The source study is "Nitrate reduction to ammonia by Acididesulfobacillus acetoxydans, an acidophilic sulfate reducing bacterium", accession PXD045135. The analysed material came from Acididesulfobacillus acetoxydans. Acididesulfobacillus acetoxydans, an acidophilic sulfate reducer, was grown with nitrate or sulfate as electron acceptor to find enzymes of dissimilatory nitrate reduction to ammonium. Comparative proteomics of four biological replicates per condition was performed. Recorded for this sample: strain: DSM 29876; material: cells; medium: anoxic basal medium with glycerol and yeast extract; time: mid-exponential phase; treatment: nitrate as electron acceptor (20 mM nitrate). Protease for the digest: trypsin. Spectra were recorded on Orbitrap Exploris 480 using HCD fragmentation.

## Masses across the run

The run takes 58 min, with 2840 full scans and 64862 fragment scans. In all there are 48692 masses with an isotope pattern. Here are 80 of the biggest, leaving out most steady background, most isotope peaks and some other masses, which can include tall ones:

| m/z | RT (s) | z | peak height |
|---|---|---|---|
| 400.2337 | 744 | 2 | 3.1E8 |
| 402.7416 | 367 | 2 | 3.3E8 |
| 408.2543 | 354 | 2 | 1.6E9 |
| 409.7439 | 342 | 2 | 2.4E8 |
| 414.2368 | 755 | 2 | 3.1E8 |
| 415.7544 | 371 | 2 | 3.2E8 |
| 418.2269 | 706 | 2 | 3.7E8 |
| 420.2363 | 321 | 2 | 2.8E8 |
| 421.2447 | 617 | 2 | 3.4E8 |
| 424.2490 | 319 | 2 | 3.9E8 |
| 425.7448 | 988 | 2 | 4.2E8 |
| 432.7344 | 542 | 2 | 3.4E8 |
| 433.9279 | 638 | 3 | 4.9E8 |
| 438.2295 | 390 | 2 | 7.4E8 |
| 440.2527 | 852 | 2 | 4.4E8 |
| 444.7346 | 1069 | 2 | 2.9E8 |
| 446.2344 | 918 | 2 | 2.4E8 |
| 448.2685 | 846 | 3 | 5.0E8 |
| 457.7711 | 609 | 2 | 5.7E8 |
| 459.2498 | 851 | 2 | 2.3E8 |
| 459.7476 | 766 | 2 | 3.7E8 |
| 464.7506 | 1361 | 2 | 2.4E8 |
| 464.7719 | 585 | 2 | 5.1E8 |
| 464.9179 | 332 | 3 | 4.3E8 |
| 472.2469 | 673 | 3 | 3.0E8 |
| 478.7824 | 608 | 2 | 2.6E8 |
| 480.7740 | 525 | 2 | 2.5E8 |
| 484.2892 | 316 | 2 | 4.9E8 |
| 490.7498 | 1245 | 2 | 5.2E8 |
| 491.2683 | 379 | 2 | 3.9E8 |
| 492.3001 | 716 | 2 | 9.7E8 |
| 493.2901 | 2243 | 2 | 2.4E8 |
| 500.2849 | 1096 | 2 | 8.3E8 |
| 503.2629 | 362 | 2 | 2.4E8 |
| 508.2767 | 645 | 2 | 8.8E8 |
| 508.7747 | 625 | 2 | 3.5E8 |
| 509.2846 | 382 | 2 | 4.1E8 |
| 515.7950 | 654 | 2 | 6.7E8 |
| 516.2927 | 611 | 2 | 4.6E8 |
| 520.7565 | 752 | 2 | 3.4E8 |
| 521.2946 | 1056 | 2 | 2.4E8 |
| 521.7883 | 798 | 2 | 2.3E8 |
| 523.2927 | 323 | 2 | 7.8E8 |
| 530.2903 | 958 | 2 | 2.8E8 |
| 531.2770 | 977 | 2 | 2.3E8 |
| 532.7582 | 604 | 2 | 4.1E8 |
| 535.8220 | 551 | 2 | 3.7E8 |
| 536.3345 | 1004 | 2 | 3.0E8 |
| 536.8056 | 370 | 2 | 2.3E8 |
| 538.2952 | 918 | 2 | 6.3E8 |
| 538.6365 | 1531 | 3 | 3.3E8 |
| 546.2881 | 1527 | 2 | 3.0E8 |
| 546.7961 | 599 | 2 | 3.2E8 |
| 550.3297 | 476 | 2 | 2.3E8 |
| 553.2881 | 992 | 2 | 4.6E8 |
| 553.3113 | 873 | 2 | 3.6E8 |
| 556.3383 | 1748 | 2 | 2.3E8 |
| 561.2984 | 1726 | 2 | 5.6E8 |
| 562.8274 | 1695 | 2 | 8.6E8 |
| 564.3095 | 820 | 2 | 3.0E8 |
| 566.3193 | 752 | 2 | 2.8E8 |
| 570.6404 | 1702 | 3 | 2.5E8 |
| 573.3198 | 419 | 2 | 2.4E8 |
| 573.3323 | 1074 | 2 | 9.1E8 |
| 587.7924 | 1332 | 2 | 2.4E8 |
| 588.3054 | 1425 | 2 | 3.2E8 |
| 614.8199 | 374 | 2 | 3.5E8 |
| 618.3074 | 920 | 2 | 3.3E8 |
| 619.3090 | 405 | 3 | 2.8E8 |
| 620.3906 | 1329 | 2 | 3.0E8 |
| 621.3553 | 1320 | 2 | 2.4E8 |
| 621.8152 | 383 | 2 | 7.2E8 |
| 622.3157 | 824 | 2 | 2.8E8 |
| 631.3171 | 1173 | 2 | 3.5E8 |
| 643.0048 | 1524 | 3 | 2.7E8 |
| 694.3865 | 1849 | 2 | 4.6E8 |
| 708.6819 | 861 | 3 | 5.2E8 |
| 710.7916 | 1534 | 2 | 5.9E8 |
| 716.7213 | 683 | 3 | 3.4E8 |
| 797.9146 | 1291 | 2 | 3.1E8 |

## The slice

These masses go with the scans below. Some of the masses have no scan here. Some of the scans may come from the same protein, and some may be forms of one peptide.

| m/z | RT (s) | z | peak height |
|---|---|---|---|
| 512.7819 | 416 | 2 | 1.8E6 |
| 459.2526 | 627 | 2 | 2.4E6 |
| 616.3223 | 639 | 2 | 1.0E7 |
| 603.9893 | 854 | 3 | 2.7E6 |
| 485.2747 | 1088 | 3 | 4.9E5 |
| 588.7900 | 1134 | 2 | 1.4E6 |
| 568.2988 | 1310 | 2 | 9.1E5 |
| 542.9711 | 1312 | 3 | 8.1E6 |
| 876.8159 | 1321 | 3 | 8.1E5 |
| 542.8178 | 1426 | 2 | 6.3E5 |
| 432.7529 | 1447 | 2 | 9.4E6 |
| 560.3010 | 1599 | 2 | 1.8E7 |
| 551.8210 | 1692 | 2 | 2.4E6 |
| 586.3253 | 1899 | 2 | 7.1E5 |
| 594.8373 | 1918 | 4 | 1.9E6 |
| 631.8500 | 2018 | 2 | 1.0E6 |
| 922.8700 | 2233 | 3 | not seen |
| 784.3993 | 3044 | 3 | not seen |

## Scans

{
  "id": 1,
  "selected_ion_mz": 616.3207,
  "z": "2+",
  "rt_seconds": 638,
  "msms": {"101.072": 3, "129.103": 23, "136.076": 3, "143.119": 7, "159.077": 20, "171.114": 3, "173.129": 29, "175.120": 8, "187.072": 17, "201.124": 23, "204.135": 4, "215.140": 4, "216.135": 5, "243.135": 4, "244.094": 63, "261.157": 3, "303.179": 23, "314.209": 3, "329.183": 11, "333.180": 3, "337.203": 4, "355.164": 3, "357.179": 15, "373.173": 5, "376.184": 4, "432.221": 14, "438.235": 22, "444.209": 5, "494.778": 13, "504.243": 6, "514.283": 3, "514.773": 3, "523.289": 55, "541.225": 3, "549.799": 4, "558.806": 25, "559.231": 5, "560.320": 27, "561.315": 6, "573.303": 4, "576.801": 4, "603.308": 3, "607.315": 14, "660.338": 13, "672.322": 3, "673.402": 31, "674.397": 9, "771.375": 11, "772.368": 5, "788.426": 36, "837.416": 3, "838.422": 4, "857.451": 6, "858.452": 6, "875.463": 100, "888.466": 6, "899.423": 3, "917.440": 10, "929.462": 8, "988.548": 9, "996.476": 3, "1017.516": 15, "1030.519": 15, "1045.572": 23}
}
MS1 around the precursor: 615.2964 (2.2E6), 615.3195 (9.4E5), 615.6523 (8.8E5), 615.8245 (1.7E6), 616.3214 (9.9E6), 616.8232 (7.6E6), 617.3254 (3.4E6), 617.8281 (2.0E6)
Identified fragments:
* 175.120 = y1
* 303.179 = y2
* 432.221 = y3
* 560.320 = y4
* 673.402 = y5
* 337.203 = y5^2
* 788.426 = y6
* 875.463 = y7
* 438.235 = y7^2
* 988.548 = y8
* 494.778 = y8^2
* 1045.572 = y9
* 523.289 = y9^2
* 558.806 = y10^2
* 187.072 = b2
* 244.094 = b3
* 357.179 = b4
* 444.209 = b5
* 672.322 = b7
* 929.462 = b9
* 857.451 = y7-H2O
* 514.283 = y9-H2O^2
* 514.773 = y9-NH3^2
* 549.799 = y10-H2O^2
* 541.225 = b6-H2O
* 159.077 = a2
* 329.183 = a4
* 607.315 = p-H2O^2
* 143.119 = int(GL-CO)
* 171.114 = int(GL)
* 373.173 = int(GLSD)
* 101.072 = imm(Q)
Rank 1: DAGLSDIKEQR
Posterior probability: 99%
Probably co-isolated: TVLEQGVQDGGK, charge 2, m/z 615.82; its peaks: b2 201.124, y2 204.135, y3 261.157, b3 314.209, y4 376.184, y5 504.243, y7 660.338, y9 917.440, y10 1030.519

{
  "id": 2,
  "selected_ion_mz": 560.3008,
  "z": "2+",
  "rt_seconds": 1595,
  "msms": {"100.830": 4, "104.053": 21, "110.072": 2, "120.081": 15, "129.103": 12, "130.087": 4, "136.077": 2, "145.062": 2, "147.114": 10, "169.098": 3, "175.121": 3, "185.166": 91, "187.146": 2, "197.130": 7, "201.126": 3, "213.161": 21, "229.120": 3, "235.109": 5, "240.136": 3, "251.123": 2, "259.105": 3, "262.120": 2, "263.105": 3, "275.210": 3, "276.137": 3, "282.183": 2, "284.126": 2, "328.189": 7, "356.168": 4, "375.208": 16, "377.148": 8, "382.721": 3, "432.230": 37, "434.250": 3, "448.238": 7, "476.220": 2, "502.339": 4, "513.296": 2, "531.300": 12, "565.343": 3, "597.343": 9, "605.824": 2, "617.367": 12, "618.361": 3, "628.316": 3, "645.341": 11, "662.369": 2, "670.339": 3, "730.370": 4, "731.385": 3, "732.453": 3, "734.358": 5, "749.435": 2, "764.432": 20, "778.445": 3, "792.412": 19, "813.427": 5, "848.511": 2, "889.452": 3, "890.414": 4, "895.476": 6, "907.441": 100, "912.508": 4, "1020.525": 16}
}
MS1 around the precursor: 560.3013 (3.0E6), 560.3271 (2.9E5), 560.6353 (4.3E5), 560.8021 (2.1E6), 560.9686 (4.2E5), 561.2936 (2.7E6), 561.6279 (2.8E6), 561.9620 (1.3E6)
Identified fragments:
* 147.114 = y1
* 375.208 = y3
* 432.230 = y4
* 531.300 = y5
* 645.341 = y6
* 792.412 = y7
* 907.441 = y8
* 1020.525 = y9
* 213.161 = b2
* 328.189 = b3
* 129.103 = y1-H2O
* 130.087 = y1-NH3
* 628.316 = y6-NH3
* 890.414 = y8-NH3
* 185.166 = a2
* 201.126 = int(ID-CO)
* 229.120 = int(ID)
* 235.109 = int(DF-CO)
* 262.120 = int(FN)
* 263.105 = int(DF)
* 377.148 = int(DFN)
* 476.220 = int(DFNV)
* 104.053 = imm(M)
* 120.081 = imm(F)
Rank 1: VIDFNVGPMK
Posterior probability: 99%

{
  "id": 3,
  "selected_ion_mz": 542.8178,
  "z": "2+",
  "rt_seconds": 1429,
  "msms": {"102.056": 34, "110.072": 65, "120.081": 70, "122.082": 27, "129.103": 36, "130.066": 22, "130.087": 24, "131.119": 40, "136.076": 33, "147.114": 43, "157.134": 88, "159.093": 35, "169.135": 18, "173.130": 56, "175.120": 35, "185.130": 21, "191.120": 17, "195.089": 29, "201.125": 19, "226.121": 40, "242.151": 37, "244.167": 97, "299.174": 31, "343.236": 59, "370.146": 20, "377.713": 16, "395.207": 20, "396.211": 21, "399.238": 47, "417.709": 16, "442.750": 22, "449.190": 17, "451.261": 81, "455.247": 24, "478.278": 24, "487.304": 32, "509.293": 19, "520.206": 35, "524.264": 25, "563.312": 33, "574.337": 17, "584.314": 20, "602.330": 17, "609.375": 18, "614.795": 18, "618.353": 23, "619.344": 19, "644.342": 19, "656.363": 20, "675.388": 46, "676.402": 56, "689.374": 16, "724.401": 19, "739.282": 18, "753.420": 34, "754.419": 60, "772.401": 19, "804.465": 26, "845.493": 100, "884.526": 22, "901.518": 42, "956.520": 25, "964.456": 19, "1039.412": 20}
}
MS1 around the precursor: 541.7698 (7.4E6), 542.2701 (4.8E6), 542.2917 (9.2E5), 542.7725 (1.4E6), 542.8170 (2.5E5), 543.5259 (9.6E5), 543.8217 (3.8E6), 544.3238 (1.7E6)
Identified fragments:
* 147.114 = y1
* 244.167 = y2
* 884.526 = y8
* 201.125 = b2
* 129.103 = y1-H2O
* 130.087 = y1-NH3
* 173.130 = a2
Rank 1: TVTLTLPDPK
Posterior probability: 35%

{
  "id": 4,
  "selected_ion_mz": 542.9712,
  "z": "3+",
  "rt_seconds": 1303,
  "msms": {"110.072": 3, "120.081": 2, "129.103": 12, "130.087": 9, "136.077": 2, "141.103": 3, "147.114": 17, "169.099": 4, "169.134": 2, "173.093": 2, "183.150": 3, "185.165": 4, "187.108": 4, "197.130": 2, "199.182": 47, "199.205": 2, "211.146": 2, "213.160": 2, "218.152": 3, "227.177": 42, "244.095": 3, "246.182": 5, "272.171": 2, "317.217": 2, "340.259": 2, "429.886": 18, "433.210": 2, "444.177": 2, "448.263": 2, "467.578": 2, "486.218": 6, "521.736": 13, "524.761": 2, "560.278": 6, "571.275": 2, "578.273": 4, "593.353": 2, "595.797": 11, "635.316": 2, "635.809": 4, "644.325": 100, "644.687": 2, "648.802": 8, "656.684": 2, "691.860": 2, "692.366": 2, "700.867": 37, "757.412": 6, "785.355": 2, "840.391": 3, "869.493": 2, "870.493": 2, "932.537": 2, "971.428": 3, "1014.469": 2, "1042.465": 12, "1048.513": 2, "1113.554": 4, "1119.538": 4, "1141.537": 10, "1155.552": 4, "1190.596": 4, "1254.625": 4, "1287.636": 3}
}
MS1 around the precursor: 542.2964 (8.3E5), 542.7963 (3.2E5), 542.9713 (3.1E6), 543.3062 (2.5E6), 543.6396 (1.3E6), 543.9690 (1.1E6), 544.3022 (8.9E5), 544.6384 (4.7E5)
Identified fragments:
* 147.114 = y1
* 246.182 = y2
* 317.217 = y3
* 448.263 = y4
* 1048.513 = y9
* 524.761 = y9^2
* 1119.538 = y10
* 560.278 = y10^2
* 1190.596 = y11
* 595.797 = y11^2
* 1287.636 = y12
* 644.325 = y12^2
* 429.886 = y12^3
* 700.867 = y13^2
* 467.578 = y13^3
* 757.412 = y14^2
* 227.177 = b2
* 340.259 = b3
* 129.103 = y1-H2O
* 130.087 = y1-NH3
* 635.316 = y12-H2O^2
* 635.809 = y12-NH3^2
* 691.860 = y13-H2O^2
* 199.182 = a2
* 141.103 = int(PA-CO)
* 169.099 = int(PA)
* 183.150 = int(LP-CO)
* 211.146 = int(LP)
* 692.366 = y13-H2O^2 isotope
Rank 1: LLLPAAGEREEMAVK
Posterior probability: 99%

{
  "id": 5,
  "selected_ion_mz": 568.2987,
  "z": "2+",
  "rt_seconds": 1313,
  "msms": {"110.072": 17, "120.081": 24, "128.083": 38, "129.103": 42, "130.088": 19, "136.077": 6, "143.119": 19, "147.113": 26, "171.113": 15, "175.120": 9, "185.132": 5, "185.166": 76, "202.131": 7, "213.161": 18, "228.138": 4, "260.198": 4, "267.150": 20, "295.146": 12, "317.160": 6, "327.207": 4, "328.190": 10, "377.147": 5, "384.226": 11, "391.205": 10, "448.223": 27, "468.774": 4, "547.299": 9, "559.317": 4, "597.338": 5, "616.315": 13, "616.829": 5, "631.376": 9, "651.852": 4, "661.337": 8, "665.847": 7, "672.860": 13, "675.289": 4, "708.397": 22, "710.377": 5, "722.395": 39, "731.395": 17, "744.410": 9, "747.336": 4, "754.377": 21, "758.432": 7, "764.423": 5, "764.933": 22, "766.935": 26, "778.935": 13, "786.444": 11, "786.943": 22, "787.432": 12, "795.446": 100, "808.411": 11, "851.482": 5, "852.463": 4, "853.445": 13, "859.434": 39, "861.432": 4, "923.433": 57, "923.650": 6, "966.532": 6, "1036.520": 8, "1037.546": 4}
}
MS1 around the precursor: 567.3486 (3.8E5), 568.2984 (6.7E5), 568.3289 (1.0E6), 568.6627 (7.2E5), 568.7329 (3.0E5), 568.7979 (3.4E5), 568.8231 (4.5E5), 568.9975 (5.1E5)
Against scan 2, the neutral mass is about 16.00 Da heavier. Shared peaks include scan 2's b2, b3 and y1. Shifted by that mass: that scan's y3 to 391.205, y4 to 448.223, y5 to 547.299, y6 to 661.337, y7 to 808.411.
Identified fragments:
* 147.113 = y1
* 391.205 = y3
* 448.223 = y4
* 547.299 = y5
* 661.337 = y6
* 808.411 = y7
* 923.433 = y8
* 1036.520 = y9
* 213.161 = b2
* 328.190 = b3
* 129.103 = y1-H2O
* 130.088 = y1-NH3
* 327.207 = y3-CH4SO
* 384.226 = y4-CH4SO
* 597.338 = y6-CH4SO
* 744.410 = y7-CH4SO
* 859.434 = y8-CH4SO
* 185.166 = a2
* 377.147 = int(DFN)
* 120.081 = imm(F)
Rank 1: VIDFNVGPM[+15.9949]K
Posterior probability: 99%

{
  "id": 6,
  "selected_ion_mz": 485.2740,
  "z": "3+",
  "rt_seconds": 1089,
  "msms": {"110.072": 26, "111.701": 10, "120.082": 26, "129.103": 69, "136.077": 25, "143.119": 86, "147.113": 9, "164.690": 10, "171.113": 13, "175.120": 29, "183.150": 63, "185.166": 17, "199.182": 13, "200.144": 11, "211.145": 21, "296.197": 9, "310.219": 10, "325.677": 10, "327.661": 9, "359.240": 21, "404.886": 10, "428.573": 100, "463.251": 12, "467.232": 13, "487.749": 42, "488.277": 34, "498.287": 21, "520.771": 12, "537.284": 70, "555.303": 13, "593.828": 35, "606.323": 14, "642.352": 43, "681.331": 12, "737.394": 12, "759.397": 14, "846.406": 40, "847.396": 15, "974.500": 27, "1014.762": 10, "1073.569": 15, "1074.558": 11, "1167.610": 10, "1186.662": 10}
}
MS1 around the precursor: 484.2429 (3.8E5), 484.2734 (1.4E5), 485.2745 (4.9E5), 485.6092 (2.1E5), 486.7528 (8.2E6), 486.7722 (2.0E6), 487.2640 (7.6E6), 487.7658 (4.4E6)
Identified fragments:
* 175.120 = y1
* 359.240 = y3
* 488.277 = y4
* 846.406 = y7
* 974.500 = y8
* 487.749 = y8^2
* 1073.569 = y9
* 537.284 = y9^2
* 1186.662 = y10
* 593.828 = y10^2
* 642.352 = y11^2
* 428.573 = y11^3
* 171.113 = b2
* 296.197 = b6-NH3^2
* 143.119 = a2
* 183.150 = int(LP-CO)
* 211.145 = int(LP)
Rank 1: GLPIVKDNEEALR
Posterior probability: 99%

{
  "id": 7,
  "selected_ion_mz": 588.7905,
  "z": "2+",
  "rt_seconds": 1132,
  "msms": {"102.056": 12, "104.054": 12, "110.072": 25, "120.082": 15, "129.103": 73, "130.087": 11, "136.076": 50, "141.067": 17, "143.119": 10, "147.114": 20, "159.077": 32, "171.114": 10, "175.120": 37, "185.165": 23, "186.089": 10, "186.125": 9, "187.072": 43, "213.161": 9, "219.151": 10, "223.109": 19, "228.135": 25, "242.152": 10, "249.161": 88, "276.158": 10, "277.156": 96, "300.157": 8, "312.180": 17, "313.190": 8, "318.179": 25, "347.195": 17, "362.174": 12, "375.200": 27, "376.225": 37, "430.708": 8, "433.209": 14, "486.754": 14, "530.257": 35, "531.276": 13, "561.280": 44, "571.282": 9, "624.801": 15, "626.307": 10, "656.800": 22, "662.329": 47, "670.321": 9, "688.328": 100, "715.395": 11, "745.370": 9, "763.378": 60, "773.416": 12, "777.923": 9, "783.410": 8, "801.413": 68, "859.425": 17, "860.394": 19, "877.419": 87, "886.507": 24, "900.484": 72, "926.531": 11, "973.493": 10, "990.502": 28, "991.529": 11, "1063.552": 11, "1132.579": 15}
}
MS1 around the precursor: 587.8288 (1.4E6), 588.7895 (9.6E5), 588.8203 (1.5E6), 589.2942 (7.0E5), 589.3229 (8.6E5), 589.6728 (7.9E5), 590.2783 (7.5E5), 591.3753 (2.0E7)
Identified fragments:
* 175.120 = y1
* 375.200 = y3
* 561.280 = y4
* 662.329 = y5
* 763.378 = y6
* 877.419 = y7
* 990.502 = y8
* 187.072 = b2
* 300.157 = b3
* 745.370 = y6-H2O
* 860.394 = y7-NH3
* 486.754 = y8-H2O^2
* 159.077 = a2
* 102.056 = imm(E)
Rank 1: GELNTTWAER
Posterior probability: 99%

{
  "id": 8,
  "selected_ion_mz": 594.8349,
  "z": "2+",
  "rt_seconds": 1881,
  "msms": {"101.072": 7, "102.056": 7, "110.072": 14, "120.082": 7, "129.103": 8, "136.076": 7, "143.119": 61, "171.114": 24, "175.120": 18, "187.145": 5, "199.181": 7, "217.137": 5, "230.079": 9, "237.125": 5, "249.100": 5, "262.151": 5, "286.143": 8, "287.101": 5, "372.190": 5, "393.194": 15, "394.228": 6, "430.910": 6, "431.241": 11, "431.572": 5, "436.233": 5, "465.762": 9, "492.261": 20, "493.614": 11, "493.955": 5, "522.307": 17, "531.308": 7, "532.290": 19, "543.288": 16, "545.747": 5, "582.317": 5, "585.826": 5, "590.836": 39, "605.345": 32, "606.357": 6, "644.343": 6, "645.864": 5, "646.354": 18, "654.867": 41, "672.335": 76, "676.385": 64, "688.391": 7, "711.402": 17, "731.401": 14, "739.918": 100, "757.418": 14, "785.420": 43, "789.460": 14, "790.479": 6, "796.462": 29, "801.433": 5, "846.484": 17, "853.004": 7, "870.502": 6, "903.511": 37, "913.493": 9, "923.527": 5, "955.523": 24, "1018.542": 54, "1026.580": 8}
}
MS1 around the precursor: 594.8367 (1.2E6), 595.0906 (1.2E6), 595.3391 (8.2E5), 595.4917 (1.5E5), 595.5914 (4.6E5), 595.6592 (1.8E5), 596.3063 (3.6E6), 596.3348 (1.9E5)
Identified fragments:
* 175.120 = y1
* 262.151 = y2
* 393.194 = y3
* 492.261 = y4
* 605.345 = y5
* 676.385 = y6
* 789.460 = y7
* 846.484 = y8
* 903.511 = y9
* 1018.542 = y10
* 171.114 = b2
* 286.143 = b3
* 796.462 = b9
* 143.119 = a2
* 585.826 = p-H2O^2
* 230.079 = int(DGG)
Rank 1: GLDGGLALVMSR
Posterior probability: 90%
Probably co-isolated: VRDTAELLGIQHLLERPPYR, charge 4, m/z 594.84; its peaks: y4 532.290, b5 543.288, b6 672.335, y5 688.391, b7 785.420, b9 955.523

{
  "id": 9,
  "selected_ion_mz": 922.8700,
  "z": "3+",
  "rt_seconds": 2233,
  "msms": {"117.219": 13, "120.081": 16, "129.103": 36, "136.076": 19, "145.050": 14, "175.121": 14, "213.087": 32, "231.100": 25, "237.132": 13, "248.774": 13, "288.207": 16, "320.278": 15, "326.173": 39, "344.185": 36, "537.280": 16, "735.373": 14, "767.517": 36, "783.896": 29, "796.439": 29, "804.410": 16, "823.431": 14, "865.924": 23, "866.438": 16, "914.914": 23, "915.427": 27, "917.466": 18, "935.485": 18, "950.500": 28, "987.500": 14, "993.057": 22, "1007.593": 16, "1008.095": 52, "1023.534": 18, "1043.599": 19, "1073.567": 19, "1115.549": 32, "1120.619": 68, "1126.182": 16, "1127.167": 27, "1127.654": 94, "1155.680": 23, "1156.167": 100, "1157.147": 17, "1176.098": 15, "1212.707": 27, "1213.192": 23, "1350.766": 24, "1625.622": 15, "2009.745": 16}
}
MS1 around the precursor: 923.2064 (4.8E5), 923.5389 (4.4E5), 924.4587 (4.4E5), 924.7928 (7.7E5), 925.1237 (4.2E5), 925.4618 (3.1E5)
Identified fragments:
* 175.121 = y1
* 796.439 = y7
* 1120.619 = y11
* 1007.593 = y19^2
* 1127.167 = y22^2
* 1155.680 = y23^2
* 231.100 = b2
* 344.185 = b3
* 1156.167 = b23^2
* 1212.707 = b24^2
* 213.087 = b2-H2O
* 326.173 = b3-H2O
Rank 1: ETLLGPAAPIVILETKPGAVPENLAPR
Posterior probability: 90%

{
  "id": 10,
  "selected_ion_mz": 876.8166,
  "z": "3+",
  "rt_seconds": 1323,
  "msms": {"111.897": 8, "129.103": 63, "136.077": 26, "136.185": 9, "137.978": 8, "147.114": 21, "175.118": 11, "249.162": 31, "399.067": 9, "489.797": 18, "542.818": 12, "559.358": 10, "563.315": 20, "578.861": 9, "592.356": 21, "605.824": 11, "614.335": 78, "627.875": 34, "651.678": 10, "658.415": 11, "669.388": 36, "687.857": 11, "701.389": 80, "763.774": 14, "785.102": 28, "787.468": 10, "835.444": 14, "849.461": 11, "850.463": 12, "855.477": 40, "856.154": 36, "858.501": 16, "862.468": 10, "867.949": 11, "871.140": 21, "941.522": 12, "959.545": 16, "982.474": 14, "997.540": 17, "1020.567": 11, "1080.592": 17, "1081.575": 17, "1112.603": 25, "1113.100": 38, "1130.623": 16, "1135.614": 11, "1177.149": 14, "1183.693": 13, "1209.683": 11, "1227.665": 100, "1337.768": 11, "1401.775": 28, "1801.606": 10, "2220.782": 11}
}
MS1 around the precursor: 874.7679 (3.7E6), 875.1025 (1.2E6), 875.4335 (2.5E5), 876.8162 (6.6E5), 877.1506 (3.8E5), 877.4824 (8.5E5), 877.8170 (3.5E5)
Identified fragments:
* 147.114 = y1
* 559.358 = y5
* 658.415 = y6
* 787.468 = y7
* 858.501 = y8
* 959.545 = y9
* 1130.623 = y11
* 1227.665 = y12
* 614.335 = y12^2
* 687.857 = y13^2
* 1112.603 = y22^2
* 542.818 = b10^2
* 1183.693 = b11
* 592.356 = b11^2
* 627.875 = b12^2
* 1401.775 = b13
* 701.389 = b13^2
* 835.444 = b16^2
* 129.103 = y1-H2O
* 941.522 = y9-H2O
* 605.824 = y12-NH3^2
* 1080.592 = y22-CH4SO^2
* 1337.768 = b13-CH4SO
* 249.162 = a2
* 855.477 = p-CH4SO^3
* 871.140 = p-NH3^3
* 136.077 = imm(Y)
* 1113.100 = y22^2 isotope
Rank 1: YLKGQGRPLAVAM[+15.9949]PGNTAEVAEIVK
Posterior probability: 90%

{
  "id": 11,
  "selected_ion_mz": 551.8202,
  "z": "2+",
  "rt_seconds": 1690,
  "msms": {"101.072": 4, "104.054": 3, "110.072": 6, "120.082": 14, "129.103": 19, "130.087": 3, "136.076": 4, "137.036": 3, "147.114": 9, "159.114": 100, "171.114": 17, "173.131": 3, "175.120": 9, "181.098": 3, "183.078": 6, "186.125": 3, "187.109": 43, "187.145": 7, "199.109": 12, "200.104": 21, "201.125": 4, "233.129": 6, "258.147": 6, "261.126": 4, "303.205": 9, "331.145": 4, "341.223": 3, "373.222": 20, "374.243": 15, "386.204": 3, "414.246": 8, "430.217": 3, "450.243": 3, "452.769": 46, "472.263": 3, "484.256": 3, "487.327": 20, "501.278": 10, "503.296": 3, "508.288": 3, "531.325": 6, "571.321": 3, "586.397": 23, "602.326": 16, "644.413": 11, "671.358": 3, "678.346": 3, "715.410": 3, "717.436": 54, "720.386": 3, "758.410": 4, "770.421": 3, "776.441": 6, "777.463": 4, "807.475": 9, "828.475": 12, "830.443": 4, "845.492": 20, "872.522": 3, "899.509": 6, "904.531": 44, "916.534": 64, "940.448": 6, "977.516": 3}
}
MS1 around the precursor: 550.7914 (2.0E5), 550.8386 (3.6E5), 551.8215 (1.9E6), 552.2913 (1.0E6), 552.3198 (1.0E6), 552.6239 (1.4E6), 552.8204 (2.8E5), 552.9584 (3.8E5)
Identified fragments:
* 147.114 = y1
* 303.205 = y3
* 374.243 = y4
* 487.327 = y5
* 586.397 = y6
* 717.436 = y7
* 845.492 = y8
* 916.534 = y9
* 187.109 = b2
* 258.147 = b3
* 386.204 = b4
* 129.103 = y1-H2O
* 130.087 = y1-NH3
* 828.475 = y8-NH3
* 899.509 = y9-NH3
* 159.114 = a2
* 171.114 = int(VA)
* 200.104 = int(AQ)
* 331.145 = int(AQM)
* 341.223 = int(VLAG)
* 430.217 = int(VAQM)
* 472.263 = int(QMVL)
* 101.072 = imm(Q)
* 104.054 = imm(M)
Rank 1: SVAQMVLAGVK
Posterior probability: 99%
Probably co-isolated: GKYTVEFDLTQPTR, charge 3, m/z 552.29; its peaks: y1 175.120, b2 186.125, y3 373.222, y4 501.278, y5 602.326, b6 678.346, y6 715.410, y7 830.443, b8 940.448, y8 977.516

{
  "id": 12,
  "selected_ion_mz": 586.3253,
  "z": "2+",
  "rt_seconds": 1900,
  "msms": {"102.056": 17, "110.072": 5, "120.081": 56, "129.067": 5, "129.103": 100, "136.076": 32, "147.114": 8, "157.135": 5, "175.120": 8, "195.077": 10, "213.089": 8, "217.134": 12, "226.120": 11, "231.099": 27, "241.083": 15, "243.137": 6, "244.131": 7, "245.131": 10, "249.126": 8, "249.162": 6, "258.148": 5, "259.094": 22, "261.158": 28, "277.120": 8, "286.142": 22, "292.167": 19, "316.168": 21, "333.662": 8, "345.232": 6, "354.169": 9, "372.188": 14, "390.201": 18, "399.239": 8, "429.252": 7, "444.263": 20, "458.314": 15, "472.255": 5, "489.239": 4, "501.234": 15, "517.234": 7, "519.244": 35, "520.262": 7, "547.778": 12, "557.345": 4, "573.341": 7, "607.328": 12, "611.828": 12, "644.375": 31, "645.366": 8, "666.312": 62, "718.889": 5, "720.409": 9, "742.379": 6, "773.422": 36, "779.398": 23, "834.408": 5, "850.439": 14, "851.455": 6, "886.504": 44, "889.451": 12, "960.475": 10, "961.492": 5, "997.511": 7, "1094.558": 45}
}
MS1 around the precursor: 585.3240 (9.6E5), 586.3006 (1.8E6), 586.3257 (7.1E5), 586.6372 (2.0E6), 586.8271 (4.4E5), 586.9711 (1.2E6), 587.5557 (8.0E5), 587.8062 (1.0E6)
Identified fragments:
* 175.120 = y1
* 458.314 = y4
* 573.341 = y5
* 644.375 = y6
* 773.422 = y7
* 886.504 = y8
* 286.142 = b3
* 258.148 = a3
* 102.056 = imm(E)
Rank 1: DGILEADGLLR
Posterior probability: 99%
Probably co-isolated: EEIYKPFALFEENK, charge 3, m/z 586.30; its peaks: y1 147.114, b2 259.094, y2 261.158, y3 390.201, y4 519.244, y5 666.312, y6 779.398, y7 850.439, y8 997.511, y9 1094.558

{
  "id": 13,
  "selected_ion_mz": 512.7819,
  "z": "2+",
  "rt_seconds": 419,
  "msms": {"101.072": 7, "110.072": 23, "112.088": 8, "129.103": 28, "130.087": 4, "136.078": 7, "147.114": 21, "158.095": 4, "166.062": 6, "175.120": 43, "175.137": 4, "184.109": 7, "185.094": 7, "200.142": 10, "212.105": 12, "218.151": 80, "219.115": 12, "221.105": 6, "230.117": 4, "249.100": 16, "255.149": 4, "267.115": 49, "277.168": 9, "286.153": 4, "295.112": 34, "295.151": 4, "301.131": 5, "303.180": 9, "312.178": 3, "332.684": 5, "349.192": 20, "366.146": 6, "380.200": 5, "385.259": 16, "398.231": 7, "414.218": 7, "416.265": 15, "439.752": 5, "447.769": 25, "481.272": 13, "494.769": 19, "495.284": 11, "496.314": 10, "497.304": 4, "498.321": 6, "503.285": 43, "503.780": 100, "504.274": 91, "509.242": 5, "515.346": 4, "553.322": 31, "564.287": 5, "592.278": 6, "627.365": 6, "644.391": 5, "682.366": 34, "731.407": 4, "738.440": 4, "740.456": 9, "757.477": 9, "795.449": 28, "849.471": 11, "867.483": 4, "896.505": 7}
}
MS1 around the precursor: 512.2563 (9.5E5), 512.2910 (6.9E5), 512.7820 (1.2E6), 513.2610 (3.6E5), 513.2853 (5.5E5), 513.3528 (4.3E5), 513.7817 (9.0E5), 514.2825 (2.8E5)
Identified fragments:
* 175.120 = y1
* 303.180 = y2
* 416.265 = y3
* 553.322 = y4
* 277.168 = y4^2
* 682.366 = y5
* 795.449 = y6
* 398.231 = y6^2
* 896.505 = y7
* 230.117 = b2
* 158.095 = y1-NH3
* 286.153 = y2-NH3
* 332.684 = y5-H2O^2
* 439.752 = y7-H2O^2
* 212.105 = b2-H2O
* 592.278 = b5-NH3
* 101.072 = a1
* 503.780 = p-H2O^2
* 504.274 = p-NH3^2
* 110.072 = imm(H)
* 112.088 = imm(R-NH3)
Rank 1: QTIEHLQR
Posterior probability: 99%
Probably co-isolated: EHLEIARR, charge 2, m/z 512.29; its peaks: b4 509.242, y4 515.346, y5 644.391, y6 757.477

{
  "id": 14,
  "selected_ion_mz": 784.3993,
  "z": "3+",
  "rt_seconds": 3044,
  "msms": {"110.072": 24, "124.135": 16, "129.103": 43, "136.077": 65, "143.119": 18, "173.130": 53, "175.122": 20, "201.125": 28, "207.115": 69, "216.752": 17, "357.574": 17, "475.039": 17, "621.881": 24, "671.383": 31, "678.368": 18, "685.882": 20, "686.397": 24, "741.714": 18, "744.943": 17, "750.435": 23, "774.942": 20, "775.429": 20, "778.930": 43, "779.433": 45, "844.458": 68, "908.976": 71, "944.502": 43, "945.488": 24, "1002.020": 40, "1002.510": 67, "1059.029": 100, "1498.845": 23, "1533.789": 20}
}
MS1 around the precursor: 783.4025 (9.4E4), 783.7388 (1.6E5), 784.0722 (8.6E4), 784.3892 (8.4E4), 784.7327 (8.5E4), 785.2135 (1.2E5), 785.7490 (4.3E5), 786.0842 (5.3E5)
Identified fragments:
* 175.122 = y1
* 685.882 = y12^2
* 778.930 = y13^2
* 844.458 = y14^2
* 908.976 = y15^2
* 944.502 = y16^2
* 1002.020 = y17^2
* 1059.029 = y18^2
* 207.115 = a2
* 173.130 = int(SL-CO)
* 201.125 = int(SL)
* 136.077 = imm(Y)
* 779.433 = y13^2 isotope
Rank 1: AYNDAEMWEGIESLLGQIRR
Posterior probability: 90%

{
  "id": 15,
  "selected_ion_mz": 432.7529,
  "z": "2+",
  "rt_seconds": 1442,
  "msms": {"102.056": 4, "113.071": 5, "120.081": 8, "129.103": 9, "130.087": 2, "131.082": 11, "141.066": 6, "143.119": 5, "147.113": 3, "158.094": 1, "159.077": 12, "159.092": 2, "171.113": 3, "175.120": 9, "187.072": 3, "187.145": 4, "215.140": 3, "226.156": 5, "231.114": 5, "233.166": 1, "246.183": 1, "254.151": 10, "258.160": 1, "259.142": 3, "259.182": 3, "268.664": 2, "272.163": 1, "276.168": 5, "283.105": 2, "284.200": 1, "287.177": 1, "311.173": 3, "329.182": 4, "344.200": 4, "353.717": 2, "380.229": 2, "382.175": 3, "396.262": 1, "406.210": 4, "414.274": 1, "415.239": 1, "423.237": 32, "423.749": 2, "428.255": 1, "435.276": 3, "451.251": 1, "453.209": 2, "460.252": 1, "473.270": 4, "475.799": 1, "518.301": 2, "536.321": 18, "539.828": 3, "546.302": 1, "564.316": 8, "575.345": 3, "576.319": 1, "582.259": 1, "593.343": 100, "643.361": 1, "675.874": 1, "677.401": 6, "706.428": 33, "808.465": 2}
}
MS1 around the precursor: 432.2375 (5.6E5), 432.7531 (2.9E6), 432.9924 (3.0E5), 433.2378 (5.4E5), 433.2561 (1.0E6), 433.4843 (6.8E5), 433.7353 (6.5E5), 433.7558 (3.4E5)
Identified fragments:
* 175.120 = y1
* 276.168 = y2
* 423.237 = y3
* 536.321 = y4
* 268.664 = y4^2
* 593.343 = y5
* 706.428 = y6
* 353.717 = y6^2
* 159.077 = b2
* 272.163 = b3
* 329.182 = b4
* 158.094 = y1-NH3
* 258.160 = y2-H2O
* 259.142 = y2-NH3
* 406.210 = y3-NH3
* 576.319 = y5-NH3
* 141.066 = b2-H2O
* 254.151 = b3-H2O
* 311.173 = b4-H2O
* 131.082 = a2
* 423.749 = p-H2O^2
* 143.119 = int(LG-CO)
* 171.113 = int(LG)
* 187.145 = int(TL-CO)
* 215.140 = int(TL)
* 284.200 = int(LGI)
* 120.081 = imm(F)
Rank 1: GTLGIFTR
Posterior probability: 99%

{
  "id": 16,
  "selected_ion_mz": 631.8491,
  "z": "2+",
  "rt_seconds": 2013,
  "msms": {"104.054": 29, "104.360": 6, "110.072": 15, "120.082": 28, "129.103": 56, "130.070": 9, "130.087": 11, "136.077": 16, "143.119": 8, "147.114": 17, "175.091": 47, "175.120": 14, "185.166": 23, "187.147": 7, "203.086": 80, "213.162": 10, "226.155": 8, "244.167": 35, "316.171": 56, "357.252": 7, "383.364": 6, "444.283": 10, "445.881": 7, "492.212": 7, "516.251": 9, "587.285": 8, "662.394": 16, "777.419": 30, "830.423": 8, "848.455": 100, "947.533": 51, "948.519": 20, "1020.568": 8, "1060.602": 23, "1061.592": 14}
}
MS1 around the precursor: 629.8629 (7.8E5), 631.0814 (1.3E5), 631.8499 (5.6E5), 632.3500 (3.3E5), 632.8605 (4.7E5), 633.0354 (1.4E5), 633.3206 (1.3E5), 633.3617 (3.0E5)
Identified fragments:
* 147.114 = y1
* 244.167 = y2
* 357.252 = y3
* 444.283 = y4
* 662.394 = y6
* 777.419 = y7
* 848.455 = y8
* 947.533 = y9
* 1060.602 = y10
* 203.086 = b2
* 316.171 = b3
* 129.103 = y1-H2O
* 130.087 = y1-NH3
* 226.155 = y2-H2O
* 175.091 = a2
* 185.166 = int(LV-CO)
* 213.162 = int(LV)
* 104.054 = imm(M)
* 120.082 = imm(F)
Rank 1: MALVADFASLPK
Posterior probability: 99%

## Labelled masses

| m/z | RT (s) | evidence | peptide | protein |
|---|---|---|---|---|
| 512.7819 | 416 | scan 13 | QTIEHLQR | Helix_turn_helix multiple antibiotic resistance protein (A0A8S0WZX8) |
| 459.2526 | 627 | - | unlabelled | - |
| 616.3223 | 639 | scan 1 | DAGLSDIKEQR | Cobalt ABC transporter, inner membrane subunit CbiQ (A0A8S0WX18) |
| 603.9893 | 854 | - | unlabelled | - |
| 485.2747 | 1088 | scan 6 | GLPIVKDNEEALR | Carbamoyltransferase (A0A8S0W3G1) |
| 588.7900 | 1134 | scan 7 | GELNTTWAER | CO dehydrogenase flavoprotein-like, FAD-binding, subdomain 2 (A0A8S0VVH4) |
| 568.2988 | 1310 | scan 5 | VIDFNVGPM[+15.9949]K | CO dehydrogenase flavoprotein-like, FAD-binding, subdomain 2 (A0A8S0VVH4) |
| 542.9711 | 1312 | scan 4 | LLLPAAGEREEMAVK | CO dehydrogenase flavoprotein-like, FAD-binding, subdomain 2 (A0A8S0VVH4) |
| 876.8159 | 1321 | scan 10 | YLKGQGRPLAVAM[+15.9949]PGNTAEVAEIVK | CO dehydrogenase flavoprotein-like, FAD-binding, subdomain 2 (A0A8S0VVH4) |
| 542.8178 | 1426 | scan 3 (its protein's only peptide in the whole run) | TVTLTLPDPK (only a guess) | DUF2922 domain-containing protein (A0A8S0Y4R5), if the peptide is right (rests on one peptide) |
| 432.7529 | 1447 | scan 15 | GTLGIFTR | CO dehydrogenase flavoprotein-like, FAD-binding, subdomain 2 (A0A8S0VVH4) |
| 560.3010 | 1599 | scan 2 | VIDFNVGPMK | CO dehydrogenase flavoprotein-like, FAD-binding, subdomain 2 (A0A8S0VVH4) |
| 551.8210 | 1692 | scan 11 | SVAQMVLAGVK | Carbamoyltransferase (A0A8S0W3G1) |
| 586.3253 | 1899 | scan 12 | DGILEADGLLR | Carbamoyltransferase (A0A8S0W3G1) |
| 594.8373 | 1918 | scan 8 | GLDGGLALVMSR | CO dehydrogenase flavoprotein-like, FAD-binding, subdomain 2 (A0A8S0VVH4) |
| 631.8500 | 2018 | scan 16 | MALVADFASLPK | CO dehydrogenase flavoprotein-like, FAD-binding, subdomain 2 (A0A8S0VVH4) |
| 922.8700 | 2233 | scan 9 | ETLLGPAAPIVILETKPGAVPENLAPR | Carbamoyltransferase (A0A8S0W3G1) |
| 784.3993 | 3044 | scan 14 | AYNDAEMWEGIESLLGQIRR | CO dehydrogenase flavoprotein-like, FAD-binding, subdomain 2 (A0A8S0VVH4) |

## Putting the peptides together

- Scans 2, 4, 5, 7, 8, 10, 14, 15 and 16: 8 peptides of CO dehydrogenase flavoprotein-like, FAD-binding, subdomain 2 (DEACI_0106, A0A8S0VVH4). These scans cover residues 28-52, 72-83, 191-198, 211-222, 311-330, 362-376 and 400-419 of its 433 residues.
- Scans 6, 9, 11 and 12: 4 peptides of Carbamoyltransferase (DEACI_1593, A0A8S0W3G1). These scans cover residues 278-304, 338-350, 734-744 and 766-776 of its 844 residues.